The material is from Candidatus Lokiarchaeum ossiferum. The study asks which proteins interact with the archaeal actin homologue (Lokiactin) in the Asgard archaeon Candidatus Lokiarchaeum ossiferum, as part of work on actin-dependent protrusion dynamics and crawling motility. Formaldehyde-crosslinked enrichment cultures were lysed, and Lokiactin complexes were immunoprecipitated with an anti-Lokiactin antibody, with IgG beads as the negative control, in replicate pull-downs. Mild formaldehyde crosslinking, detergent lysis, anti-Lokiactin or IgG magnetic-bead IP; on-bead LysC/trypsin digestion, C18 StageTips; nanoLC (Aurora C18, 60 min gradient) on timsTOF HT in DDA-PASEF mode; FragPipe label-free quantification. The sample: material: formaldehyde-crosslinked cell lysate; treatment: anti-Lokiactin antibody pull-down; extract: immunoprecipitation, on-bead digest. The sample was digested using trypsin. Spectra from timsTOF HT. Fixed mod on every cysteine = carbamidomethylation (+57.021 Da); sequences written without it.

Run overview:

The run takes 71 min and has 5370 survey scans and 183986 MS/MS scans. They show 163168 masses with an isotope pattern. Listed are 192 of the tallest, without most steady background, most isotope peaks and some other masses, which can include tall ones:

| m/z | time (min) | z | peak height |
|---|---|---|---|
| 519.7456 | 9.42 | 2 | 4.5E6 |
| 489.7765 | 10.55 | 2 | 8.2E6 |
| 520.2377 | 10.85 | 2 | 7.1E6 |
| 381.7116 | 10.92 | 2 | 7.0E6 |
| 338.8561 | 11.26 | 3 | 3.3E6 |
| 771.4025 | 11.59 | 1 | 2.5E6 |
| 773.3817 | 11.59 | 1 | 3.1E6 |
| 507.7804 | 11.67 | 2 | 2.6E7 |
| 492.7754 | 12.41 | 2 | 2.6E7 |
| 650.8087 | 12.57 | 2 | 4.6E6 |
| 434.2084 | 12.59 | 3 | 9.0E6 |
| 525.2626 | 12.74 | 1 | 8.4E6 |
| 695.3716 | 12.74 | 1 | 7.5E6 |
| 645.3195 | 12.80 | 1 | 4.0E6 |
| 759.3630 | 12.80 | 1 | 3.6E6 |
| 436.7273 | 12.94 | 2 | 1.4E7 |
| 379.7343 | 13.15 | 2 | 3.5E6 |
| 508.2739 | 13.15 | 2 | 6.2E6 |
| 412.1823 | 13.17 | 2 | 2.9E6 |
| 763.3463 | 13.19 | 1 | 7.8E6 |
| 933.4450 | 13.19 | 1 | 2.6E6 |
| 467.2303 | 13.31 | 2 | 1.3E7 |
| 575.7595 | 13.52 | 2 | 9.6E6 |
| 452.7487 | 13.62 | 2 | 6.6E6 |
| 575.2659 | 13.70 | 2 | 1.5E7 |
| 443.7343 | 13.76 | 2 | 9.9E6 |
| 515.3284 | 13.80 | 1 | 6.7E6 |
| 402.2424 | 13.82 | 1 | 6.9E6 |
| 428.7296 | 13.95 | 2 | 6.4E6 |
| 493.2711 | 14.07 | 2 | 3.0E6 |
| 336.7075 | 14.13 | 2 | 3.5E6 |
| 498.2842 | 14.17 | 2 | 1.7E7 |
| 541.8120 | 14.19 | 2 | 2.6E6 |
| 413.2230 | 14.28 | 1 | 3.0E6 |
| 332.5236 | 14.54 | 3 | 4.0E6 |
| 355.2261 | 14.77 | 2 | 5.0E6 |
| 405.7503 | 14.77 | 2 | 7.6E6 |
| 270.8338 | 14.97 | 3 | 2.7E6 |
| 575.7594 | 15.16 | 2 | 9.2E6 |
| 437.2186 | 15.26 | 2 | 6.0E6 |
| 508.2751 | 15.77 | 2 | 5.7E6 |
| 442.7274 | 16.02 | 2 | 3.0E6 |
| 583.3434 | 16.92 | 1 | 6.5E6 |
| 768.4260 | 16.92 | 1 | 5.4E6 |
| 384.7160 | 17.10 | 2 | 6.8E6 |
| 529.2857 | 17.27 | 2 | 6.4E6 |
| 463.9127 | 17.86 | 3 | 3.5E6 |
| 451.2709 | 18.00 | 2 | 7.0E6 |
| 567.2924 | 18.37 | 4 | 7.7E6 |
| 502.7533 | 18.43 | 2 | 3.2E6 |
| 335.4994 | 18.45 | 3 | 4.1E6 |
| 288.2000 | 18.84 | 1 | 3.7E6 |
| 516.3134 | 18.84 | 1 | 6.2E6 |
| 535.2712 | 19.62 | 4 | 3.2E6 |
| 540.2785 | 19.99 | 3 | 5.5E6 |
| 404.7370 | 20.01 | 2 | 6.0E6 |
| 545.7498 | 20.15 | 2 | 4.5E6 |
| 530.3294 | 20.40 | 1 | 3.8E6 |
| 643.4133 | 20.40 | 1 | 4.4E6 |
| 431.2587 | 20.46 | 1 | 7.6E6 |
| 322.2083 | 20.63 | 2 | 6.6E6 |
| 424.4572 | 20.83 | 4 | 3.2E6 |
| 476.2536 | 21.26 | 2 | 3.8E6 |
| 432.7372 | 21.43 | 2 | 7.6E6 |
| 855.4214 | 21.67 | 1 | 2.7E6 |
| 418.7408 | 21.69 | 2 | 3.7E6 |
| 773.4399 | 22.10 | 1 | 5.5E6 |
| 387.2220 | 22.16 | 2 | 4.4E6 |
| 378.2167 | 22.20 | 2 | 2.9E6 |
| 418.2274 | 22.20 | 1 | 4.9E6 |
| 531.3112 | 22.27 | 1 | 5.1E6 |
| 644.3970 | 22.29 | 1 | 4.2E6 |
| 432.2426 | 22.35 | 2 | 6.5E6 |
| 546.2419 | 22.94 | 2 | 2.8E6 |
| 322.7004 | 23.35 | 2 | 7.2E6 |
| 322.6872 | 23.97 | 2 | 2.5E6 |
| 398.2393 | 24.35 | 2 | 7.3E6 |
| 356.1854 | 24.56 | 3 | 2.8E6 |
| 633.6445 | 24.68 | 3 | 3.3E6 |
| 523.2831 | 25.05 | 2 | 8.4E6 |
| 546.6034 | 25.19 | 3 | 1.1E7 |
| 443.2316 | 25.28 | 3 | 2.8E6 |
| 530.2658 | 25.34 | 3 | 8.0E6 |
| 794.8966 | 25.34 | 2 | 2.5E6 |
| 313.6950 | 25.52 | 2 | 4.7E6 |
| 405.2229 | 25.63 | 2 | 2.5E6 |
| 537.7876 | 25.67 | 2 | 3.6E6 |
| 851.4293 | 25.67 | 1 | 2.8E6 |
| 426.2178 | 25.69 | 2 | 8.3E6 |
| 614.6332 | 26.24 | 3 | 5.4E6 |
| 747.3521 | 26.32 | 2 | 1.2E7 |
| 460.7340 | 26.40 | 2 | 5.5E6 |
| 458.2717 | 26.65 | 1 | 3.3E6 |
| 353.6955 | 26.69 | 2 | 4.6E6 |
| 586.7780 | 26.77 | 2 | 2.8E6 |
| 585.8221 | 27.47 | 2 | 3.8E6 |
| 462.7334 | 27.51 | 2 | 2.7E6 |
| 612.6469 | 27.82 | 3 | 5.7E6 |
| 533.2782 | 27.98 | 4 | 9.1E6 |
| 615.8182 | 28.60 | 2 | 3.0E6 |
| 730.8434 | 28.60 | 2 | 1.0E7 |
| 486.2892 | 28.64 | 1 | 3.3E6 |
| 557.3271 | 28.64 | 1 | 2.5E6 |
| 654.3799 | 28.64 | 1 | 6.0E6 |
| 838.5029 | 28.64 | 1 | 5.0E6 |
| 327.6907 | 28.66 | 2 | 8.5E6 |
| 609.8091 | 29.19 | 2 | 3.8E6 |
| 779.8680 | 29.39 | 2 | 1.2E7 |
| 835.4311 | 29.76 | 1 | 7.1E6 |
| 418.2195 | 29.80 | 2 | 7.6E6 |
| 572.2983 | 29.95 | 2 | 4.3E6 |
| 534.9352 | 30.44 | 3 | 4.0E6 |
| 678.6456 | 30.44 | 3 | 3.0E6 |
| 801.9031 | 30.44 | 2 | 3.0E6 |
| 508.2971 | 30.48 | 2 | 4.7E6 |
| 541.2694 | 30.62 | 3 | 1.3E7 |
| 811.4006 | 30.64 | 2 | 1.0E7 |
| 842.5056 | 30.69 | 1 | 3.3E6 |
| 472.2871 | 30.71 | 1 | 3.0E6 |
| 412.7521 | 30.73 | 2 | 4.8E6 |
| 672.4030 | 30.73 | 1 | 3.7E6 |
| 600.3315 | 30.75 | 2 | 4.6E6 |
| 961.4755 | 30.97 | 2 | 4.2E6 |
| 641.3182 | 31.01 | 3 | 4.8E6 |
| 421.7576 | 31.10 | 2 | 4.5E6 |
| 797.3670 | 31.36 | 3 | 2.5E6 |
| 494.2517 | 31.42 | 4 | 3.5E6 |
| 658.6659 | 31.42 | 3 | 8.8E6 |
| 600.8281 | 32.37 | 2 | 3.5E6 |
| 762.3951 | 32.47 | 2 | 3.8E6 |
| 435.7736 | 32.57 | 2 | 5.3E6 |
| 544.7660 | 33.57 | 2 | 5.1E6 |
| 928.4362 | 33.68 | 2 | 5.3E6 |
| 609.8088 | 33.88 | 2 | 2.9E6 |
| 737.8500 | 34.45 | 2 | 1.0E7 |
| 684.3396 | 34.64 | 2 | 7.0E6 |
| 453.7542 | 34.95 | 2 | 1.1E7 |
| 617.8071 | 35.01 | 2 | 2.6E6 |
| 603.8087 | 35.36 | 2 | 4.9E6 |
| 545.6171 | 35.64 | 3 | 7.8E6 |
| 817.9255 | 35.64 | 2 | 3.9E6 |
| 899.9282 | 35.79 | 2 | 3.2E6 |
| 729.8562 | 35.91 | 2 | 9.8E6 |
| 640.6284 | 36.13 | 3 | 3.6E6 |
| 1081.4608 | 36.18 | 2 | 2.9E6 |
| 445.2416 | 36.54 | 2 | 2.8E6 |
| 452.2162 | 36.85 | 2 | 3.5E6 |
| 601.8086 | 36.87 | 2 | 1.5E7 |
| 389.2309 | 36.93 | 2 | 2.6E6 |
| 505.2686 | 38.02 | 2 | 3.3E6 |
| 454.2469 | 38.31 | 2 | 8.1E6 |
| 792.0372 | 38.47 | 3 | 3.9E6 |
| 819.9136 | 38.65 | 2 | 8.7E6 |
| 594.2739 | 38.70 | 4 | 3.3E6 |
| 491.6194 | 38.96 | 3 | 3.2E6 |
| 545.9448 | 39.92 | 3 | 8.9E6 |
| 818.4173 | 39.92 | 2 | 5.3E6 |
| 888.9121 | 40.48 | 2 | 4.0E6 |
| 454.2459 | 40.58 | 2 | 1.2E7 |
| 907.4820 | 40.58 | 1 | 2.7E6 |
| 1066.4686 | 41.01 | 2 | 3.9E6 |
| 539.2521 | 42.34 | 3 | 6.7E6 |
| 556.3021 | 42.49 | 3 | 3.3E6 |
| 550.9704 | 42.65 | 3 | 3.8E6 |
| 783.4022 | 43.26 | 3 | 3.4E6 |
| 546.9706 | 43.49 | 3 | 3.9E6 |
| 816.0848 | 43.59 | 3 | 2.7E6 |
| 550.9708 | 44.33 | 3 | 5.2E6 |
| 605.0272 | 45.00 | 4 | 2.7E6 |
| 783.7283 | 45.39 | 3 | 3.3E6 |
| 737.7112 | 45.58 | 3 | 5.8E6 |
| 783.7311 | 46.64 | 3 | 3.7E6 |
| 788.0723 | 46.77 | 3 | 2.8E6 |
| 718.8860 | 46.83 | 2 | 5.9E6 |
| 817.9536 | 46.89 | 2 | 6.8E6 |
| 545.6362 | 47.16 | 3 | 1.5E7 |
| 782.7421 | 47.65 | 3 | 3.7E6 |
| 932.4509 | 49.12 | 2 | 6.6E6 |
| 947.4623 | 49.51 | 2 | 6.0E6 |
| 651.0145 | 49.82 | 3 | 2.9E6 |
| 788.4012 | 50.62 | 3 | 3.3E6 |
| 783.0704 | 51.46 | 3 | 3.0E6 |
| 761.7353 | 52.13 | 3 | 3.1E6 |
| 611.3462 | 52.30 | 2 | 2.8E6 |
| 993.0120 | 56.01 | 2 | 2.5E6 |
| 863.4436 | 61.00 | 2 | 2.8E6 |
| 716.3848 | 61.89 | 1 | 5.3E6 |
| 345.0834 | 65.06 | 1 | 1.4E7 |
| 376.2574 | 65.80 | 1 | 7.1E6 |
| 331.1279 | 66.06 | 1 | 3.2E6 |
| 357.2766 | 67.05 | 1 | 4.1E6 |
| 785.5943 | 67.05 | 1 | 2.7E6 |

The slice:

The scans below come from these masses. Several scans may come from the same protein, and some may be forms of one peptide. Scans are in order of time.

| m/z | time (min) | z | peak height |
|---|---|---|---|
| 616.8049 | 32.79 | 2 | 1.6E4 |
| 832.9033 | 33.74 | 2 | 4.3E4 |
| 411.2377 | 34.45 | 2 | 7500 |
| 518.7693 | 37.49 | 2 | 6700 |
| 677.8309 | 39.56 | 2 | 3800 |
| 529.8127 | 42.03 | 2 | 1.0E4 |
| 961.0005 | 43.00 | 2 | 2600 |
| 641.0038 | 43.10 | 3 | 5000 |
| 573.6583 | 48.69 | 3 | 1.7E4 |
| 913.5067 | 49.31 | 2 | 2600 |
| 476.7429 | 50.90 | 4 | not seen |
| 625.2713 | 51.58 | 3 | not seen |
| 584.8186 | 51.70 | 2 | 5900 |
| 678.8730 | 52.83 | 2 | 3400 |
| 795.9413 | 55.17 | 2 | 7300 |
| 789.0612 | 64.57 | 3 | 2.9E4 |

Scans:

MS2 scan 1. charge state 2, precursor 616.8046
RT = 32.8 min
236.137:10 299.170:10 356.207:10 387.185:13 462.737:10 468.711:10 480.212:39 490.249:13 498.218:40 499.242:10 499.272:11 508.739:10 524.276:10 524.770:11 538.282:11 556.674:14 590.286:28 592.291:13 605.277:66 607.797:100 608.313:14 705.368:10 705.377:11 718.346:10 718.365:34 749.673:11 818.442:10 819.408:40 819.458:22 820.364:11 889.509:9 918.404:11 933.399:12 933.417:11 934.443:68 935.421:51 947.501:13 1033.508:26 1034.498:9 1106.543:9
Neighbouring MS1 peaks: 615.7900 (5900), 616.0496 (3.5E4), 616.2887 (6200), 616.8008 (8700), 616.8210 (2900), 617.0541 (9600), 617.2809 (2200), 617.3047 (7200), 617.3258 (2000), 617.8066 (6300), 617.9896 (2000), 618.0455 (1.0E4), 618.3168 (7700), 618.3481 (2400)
Plausible peptides:
#1 QAVDTIDDLDK 0.99
Fragment annotation: 490.249 = y4 | 605.277 = y5 | 718.365 = y6 | 819.408 = y7 | 934.443 = y8 | 1033.508 = y9 | 299.170 = b3 | 508.739 = y9-NH3(2+) | 498.218 = b5-NH3 | 607.797 = prec-H2O(2+) | 387.185 = AVDT internal

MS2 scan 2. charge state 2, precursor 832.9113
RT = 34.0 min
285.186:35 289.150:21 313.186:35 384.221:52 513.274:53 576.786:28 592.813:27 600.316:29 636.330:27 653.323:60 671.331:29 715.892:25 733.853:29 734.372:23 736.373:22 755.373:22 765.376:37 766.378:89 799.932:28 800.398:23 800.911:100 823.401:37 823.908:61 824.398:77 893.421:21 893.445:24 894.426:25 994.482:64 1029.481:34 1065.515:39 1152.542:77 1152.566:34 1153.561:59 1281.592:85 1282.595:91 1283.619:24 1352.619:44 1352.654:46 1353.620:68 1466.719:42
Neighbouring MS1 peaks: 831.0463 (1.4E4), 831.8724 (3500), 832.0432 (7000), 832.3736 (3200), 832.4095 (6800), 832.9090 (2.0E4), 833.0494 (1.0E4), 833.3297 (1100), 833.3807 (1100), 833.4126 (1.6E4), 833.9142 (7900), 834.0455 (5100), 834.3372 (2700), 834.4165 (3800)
Plausible peptides:
#1 AQIAESATQEDFQVK 0.99
Fragment annotation: 636.330 = y5 | 765.376 = y6 | 893.445 = y7 | 994.482 = y8 | 1065.515 = y9 | 1152.542 = y10 | 576.786 = y10(2+) | 1281.592 = y11 | 1352.619 = y12 | 313.186 = b3 | 384.221 = b4 | 513.274 = b5 | 671.331 = b7 | 1029.481 = b10 | 653.323 = b7-H2O | 823.908 = prec-H2O(2+) | 824.398 = prec-NH3(2+) | 1282.595 = y11 M+1 | 1353.620 = y12 M+1

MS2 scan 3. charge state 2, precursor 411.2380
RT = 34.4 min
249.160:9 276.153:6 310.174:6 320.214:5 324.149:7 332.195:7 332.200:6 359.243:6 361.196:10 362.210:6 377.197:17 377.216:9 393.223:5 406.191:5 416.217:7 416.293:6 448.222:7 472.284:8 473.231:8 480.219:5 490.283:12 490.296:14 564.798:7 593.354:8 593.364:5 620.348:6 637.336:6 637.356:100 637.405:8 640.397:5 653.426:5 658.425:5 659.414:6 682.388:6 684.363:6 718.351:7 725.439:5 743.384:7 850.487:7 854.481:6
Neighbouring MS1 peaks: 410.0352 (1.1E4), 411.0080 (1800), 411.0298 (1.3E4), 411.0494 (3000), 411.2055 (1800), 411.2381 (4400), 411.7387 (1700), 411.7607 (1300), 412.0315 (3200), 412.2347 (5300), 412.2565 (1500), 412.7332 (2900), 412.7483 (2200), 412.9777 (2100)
Plausible peptides:
#1 AIFLTEK 0.65
#2 another sequence or form 0.35
Fragment annotation: 276.153 = y2 | 377.197 = y3 | 490.283 = y4 | 637.356 = y5 | 332.195 = b3 | 310.174 = y5-H2O(2+)

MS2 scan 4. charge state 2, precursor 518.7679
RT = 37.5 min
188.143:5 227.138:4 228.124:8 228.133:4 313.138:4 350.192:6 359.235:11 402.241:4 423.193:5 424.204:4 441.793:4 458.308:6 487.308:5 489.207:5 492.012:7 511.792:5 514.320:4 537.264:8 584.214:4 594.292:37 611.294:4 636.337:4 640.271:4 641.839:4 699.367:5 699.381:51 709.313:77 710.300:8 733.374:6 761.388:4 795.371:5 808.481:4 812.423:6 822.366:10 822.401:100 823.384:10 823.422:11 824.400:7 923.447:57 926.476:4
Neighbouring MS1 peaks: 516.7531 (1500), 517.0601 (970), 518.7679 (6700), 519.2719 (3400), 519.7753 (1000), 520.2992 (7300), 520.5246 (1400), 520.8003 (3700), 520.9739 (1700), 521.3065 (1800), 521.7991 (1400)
Plausible peptides:
#1 LTLDGDFAGK 0.99
Fragment annotation: 537.264 = y5 | 594.292 = y6 | 709.313 = y7 | 822.401 = y8 | 923.447 = y9

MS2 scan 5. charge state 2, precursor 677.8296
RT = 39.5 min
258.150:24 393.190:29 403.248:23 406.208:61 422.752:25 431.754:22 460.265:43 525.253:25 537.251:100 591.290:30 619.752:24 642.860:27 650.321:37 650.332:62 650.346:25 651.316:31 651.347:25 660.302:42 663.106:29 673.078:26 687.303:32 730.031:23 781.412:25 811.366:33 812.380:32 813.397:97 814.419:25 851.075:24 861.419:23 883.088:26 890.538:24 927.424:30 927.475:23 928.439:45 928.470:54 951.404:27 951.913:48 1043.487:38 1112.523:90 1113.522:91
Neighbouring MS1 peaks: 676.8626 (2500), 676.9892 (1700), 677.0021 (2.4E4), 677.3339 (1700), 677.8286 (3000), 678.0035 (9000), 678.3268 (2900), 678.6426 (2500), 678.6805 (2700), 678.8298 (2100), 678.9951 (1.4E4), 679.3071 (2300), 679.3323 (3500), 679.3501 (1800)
Plausible peptides:
#1 ELANNYLMMQK 0.95
Fragment annotation: 406.208 = y3 | 537.251 = y4 | 650.332 = y5 | 813.397 = y6 | 1112.523 = y9 | 687.303 = b6-H2O | 1113.522 = y9 M+1

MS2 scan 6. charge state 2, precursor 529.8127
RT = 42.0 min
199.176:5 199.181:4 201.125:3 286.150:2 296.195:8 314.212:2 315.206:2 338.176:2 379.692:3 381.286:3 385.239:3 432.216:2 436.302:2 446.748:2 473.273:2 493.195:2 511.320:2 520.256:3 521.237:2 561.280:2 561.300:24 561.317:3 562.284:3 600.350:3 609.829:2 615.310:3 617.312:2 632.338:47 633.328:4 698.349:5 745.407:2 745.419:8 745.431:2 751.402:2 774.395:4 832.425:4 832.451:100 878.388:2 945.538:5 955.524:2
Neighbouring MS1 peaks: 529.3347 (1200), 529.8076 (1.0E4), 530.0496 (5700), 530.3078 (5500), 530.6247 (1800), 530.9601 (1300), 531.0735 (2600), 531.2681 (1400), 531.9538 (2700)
Plausible peptides:
#1 LISIAGSLER 0.99
Fragment annotation: 561.300 = y5 | 632.338 = y6 | 745.419 = y7 | 832.451 = y8 | 945.538 = y9 | 473.273 = y9(2+) | 314.212 = b3 | 286.150 = y2-H2O | 615.310 = y6-NH3 | 296.195 = b3-H2O | 199.181 = a2 | 201.125 = IS internal

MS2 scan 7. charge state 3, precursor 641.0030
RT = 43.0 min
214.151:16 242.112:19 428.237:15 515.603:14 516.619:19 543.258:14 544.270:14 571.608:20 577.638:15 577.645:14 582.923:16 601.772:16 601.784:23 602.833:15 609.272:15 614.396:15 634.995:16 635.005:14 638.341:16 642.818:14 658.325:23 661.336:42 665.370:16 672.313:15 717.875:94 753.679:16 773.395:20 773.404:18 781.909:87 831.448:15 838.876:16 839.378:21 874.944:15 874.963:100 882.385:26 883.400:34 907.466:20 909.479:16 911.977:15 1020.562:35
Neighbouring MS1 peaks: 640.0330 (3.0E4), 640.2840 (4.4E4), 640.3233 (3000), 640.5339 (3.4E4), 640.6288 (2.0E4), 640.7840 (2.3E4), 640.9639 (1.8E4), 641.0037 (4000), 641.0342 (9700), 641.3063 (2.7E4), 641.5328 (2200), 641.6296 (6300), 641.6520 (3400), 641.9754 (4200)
Plausible peptides:
#1 TASVQIWDLGGQQAYRK 0.99
Fragment annotation: 665.370 = y5 | 907.466 = y8 | 1020.562 = y9 | 661.336 = y11(2+) | 717.875 = y12(2+) | 781.909 = y13(2+) | 831.448 = y14(2+) | 874.963 = y15(2+) | 773.395 = y13-NH3(2+) | 242.112 = b3-H2O | 634.995 = prec-H2O(3+) | 543.258 = QIWD internal

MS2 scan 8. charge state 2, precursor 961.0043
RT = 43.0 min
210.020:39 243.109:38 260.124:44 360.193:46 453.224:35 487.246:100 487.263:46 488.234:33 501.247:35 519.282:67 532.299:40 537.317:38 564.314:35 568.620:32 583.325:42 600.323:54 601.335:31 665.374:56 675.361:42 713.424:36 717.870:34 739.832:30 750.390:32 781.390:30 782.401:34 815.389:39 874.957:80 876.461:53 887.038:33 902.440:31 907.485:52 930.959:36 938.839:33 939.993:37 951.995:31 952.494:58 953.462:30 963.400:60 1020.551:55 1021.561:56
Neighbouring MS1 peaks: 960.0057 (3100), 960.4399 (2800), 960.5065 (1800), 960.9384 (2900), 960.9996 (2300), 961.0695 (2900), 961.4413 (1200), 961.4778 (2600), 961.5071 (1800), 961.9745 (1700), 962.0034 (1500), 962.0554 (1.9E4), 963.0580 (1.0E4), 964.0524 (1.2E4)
The same neutral mass as scan 7, at another charge and at about the same time. Recurring here: scan 7's y5, y8, y9, y12(2+) and y15(2+).
Plausible peptides:
#1 TASVQIWDLGGQQAYRK 0.90
Fragment annotation: 537.317 = y4 | 665.374 = y5 | 907.485 = y8 | 1020.551 = y9 | 717.870 = y12(2+) | 874.957 = y15(2+) | 260.124 = b3 | 487.246 = b5 | 951.995 = prec-H2O(2+) | 952.494 = prec-NH3(2+) | 243.109 = GGQ internal | 1021.561 = y9 M+1

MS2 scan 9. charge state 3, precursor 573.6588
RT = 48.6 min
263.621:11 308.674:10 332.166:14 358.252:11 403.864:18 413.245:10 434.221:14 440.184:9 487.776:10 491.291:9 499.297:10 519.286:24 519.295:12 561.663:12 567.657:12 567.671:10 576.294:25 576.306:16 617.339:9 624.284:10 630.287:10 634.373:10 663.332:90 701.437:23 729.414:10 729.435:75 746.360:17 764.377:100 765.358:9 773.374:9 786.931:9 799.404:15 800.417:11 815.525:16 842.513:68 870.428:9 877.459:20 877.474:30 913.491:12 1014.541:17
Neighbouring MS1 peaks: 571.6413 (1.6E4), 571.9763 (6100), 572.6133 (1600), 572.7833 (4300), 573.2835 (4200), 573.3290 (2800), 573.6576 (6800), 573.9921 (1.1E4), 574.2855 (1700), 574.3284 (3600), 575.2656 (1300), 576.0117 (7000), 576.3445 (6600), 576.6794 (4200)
Plausible peptides:
#1 KYNIPLILTSAATGEK 0.99
Fragment annotation: 434.221 = y4 | 576.294 = y6 | 663.332 = y7 | 332.166 = y7(2+) | 764.377 = y8 | 877.459 = y9 | 519.295 = b4 | 308.674 = b5(2+) | 729.435 = b6 | 842.513 = b7 | 786.931 = b15(2+) | 746.360 = y8-H2O | 413.245 = b7-NH3(2+) | 634.373 = b12-H2O(2+) | 567.657 = prec-H2O(3+)

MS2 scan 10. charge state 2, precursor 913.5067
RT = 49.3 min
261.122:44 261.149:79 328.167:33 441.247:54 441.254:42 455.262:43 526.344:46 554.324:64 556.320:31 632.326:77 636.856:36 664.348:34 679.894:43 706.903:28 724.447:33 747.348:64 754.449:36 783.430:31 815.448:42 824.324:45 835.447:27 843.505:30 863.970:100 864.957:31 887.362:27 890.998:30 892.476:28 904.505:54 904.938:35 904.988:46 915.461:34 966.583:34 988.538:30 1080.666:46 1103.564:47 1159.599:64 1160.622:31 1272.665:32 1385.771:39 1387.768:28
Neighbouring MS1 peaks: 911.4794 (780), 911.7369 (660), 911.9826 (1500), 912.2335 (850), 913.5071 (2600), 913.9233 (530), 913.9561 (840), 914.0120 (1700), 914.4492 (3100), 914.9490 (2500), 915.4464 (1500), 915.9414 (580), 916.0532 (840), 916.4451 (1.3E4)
Plausible peptides:
#1 VPMILIGNKIDLEENK 0.99
Fragment annotation: 632.326 = y5 | 747.348 = y6 | 988.538 = y8 | 1159.599 = y10 | 1272.665 = y11 | 636.856 = y11(2+) | 1385.771 = y12 | 815.448 = y14(2+) | 863.970 = y15(2+) | 328.167 = b3 | 441.254 = b4 | 724.447 = b7 | 966.583 = b9 | 783.430 = b14(2+) | 904.505 = prec-H2O(2+) | 904.988 = prec-NH3(2+)

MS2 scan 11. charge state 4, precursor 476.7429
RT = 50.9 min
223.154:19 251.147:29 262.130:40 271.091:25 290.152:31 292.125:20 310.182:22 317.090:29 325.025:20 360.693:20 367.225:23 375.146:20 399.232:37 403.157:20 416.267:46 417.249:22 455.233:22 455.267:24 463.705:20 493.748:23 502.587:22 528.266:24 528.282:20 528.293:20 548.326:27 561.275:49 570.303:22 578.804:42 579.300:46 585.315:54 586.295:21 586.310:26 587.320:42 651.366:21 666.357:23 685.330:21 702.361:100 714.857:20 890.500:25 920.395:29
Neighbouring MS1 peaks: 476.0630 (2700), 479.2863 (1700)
Plausible peptides:
#1 LREWYGLHFPELTDK 0.98
Fragment annotation: 702.361 = y6 | 493.748 = y8(2+) | 578.804 = y10(2+) | 502.587 = y12(3+) | 399.232 = b3 | 585.315 = b4 | 528.282 = b8(2+) | 714.857 = b11(2+) | 685.330 = y6-NH3

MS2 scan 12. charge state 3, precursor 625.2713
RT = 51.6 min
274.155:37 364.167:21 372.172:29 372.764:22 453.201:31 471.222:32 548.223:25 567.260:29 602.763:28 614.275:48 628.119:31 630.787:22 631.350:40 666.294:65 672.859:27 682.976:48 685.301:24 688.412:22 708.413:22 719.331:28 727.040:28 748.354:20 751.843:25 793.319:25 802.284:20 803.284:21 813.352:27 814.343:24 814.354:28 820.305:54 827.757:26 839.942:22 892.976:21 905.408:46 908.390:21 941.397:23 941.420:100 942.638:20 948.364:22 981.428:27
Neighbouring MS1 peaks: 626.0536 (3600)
Plausible peptides:
#1 ECRENMIQFWMDSK 0.90
Fragment annotation: 666.294 = y5 | 813.352 = y6 | 941.420 = y7 | 820.305 = b6 | 802.284 = b6-H2O | 803.284 = b6-NH3 | 814.354 = y6 M+1

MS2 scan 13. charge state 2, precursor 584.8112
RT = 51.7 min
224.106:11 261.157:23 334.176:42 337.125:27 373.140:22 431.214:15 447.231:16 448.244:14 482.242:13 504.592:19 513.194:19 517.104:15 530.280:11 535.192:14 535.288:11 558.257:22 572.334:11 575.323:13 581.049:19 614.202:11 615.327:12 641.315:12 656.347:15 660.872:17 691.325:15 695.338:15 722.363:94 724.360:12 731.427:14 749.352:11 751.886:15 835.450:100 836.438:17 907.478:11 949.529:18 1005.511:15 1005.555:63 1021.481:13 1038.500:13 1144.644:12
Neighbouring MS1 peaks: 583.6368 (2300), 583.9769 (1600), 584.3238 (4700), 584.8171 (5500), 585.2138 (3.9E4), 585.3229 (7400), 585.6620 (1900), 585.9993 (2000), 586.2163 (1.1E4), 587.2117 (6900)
Plausible peptides:
#1 YGIIFQWNK 0.99
Fragment annotation: 261.157 = y2 | 447.231 = y3 | 722.363 = y5 | 835.450 = y6 | 1005.555 = y8 | 334.176 = b3

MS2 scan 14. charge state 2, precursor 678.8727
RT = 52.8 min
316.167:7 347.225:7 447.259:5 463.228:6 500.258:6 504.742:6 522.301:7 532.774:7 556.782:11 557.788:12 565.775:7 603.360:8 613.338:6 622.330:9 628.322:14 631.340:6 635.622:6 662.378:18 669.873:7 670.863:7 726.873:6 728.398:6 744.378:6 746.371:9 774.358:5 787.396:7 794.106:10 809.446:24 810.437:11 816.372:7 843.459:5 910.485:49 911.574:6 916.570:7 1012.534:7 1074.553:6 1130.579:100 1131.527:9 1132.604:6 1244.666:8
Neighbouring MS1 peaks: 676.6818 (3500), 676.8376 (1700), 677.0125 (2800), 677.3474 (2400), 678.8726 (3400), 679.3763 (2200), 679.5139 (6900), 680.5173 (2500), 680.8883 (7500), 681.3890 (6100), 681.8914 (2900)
Plausible peptides:
#1 LLGYTFSDLTVK 0.99
Fragment annotation: 347.225 = y3 | 662.378 = y6 | 809.446 = y7 | 910.485 = y8 | 1130.579 = y10 | 622.330 = y11(2+) | 447.259 = b4 | 556.782 = y10-H2O(2+) | 613.338 = y11-H2O(2+) | 669.873 = prec-H2O(2+)

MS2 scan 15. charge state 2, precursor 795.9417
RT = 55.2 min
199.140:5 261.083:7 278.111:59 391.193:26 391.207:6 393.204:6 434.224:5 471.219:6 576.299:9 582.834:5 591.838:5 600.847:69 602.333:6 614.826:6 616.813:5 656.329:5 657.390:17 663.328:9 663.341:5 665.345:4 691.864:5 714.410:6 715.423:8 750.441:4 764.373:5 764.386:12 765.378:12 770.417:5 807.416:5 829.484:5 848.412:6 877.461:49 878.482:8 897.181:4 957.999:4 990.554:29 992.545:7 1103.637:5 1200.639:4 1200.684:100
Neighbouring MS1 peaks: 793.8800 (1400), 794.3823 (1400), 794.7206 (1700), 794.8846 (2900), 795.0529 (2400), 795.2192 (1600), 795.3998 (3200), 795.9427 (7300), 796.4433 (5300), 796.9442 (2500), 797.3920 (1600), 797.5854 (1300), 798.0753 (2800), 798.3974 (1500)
Compared with scan 9, this peptide measures about 128.09 Da lighter. The peaks in common include that scan's y4, y6, y7, y8 and y9. Shifted by that mass: that scan's b7 to 714.410 (b6 here).
Plausible peptides:
#1 YNIPLILTSAATGEK 0.99
Fragment annotation: 434.224 = y4 | 576.299 = y6 | 663.328 = y7 | 764.373 = y8 | 877.461 = y9 | 990.554 = y10 | 1103.637 = y11 | 1200.684 = y12 | 600.847 = y12(2+) | 657.390 = y13(2+) | 278.111 = b2 | 391.193 = b3 | 714.410 = b6 | 591.838 = y12-H2O(2+) | 261.083 = b2-NH3 | 471.219 = b4-NH3

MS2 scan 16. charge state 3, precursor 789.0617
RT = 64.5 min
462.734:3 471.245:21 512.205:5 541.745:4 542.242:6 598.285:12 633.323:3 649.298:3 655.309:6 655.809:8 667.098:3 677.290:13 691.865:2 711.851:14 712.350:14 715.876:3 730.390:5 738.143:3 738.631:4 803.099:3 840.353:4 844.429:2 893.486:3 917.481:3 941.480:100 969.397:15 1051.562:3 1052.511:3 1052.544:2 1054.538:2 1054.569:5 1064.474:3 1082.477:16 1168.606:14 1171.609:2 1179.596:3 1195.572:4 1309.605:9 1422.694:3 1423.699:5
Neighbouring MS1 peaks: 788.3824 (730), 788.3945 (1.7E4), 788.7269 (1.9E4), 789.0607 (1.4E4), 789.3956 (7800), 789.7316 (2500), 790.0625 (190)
Plausible peptides:
#1 IDLEENKVITQEQADEYAKK via the M+1 peak 0.45
#2 another sequence or form 0.55
Fragment annotation: 655.809 = y11(2+) | 1423.699 = y12 | 712.350 = y12(2+) | 471.245 = b4 | 941.480 = b8 | 1054.569 = b9 | 1064.474 = y9-NH3 | 462.734 = b8-NH3(2+)

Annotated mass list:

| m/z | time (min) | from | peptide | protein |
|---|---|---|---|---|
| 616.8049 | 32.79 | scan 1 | QAVDTIDDLDK | Nop domain-containing protein (A0ABY6HRD7) |
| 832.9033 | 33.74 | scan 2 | AQIAESATQEDFQVK | Nop domain-containing protein (A0ABY6HRD7) |
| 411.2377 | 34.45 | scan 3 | AIFLTEK (uncertain) | Nop domain-containing protein (A0ABY6HRD7), if the peptide is right |
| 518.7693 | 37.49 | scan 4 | LTLDGDFAGK | GTP-binding protein (A0ABY6I2G3) |
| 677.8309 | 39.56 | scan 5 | ELANNYLMMQK | Nop domain-containing protein (A0ABY6HRD7) |
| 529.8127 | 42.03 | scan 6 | LISIAGSLER | Nop domain-containing protein (A0ABY6HRD7) |
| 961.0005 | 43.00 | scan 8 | TASVQIWDLGGQQAYRK | GTP-binding protein (A0ABY6I2G3) |
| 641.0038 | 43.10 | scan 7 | TASVQIWDLGGQQAYRK | GTP-binding protein (A0ABY6I2G3) |
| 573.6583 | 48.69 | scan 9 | KYNIPLILTSAATGEK | GTP-binding protein (A0ABY6I2G3) |
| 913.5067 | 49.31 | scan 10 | VPMILIGNKIDLEENK | GTP-binding protein (A0ABY6I2G3) |
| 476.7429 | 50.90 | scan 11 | LREWYGLHFPELTDK | Nop domain-containing protein (A0ABY6HRD7) |
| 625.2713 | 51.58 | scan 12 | ECRENMIQFWMDSK | Nop domain-containing protein (A0ABY6HRD7) |
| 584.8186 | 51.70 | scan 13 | YGIIFQWNK | Nop domain-containing protein (A0ABY6HRD7) |
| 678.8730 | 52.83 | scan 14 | LLGYTFSDLTVK | Nop domain-containing protein (A0ABY6HRD7) |
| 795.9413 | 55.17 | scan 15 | YNIPLILTSAATGEK | GTP-binding protein (A0ABY6I2G3) |
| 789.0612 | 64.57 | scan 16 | IDLEENKVITQEQADEYAKK via the M+1 peak (only a guess) | GTP-binding protein (A0ABY6I2G3), if the peptide is right |

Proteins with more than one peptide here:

- Scans 1, 2, 5, 6, 11, 12, 13 and 14: 8 peptides of Nop domain-containing protein (NEF87_002250, A0ABY6HRD7). These scans cover residues 22-44, 96-109, 131-156, 165-179, 283-292 and 323-331 of its 481 residues. Scan 3 may belong here too.
- Scans 4, 7, 8, 9, 10 and 15: 5 peptides of GTP-binding protein (NEF87_005027, A0ABY6I2G3). These scans cover residues 47-73, 115-130 and 143-158 of its 174 residues. Scan 16 may belong here too.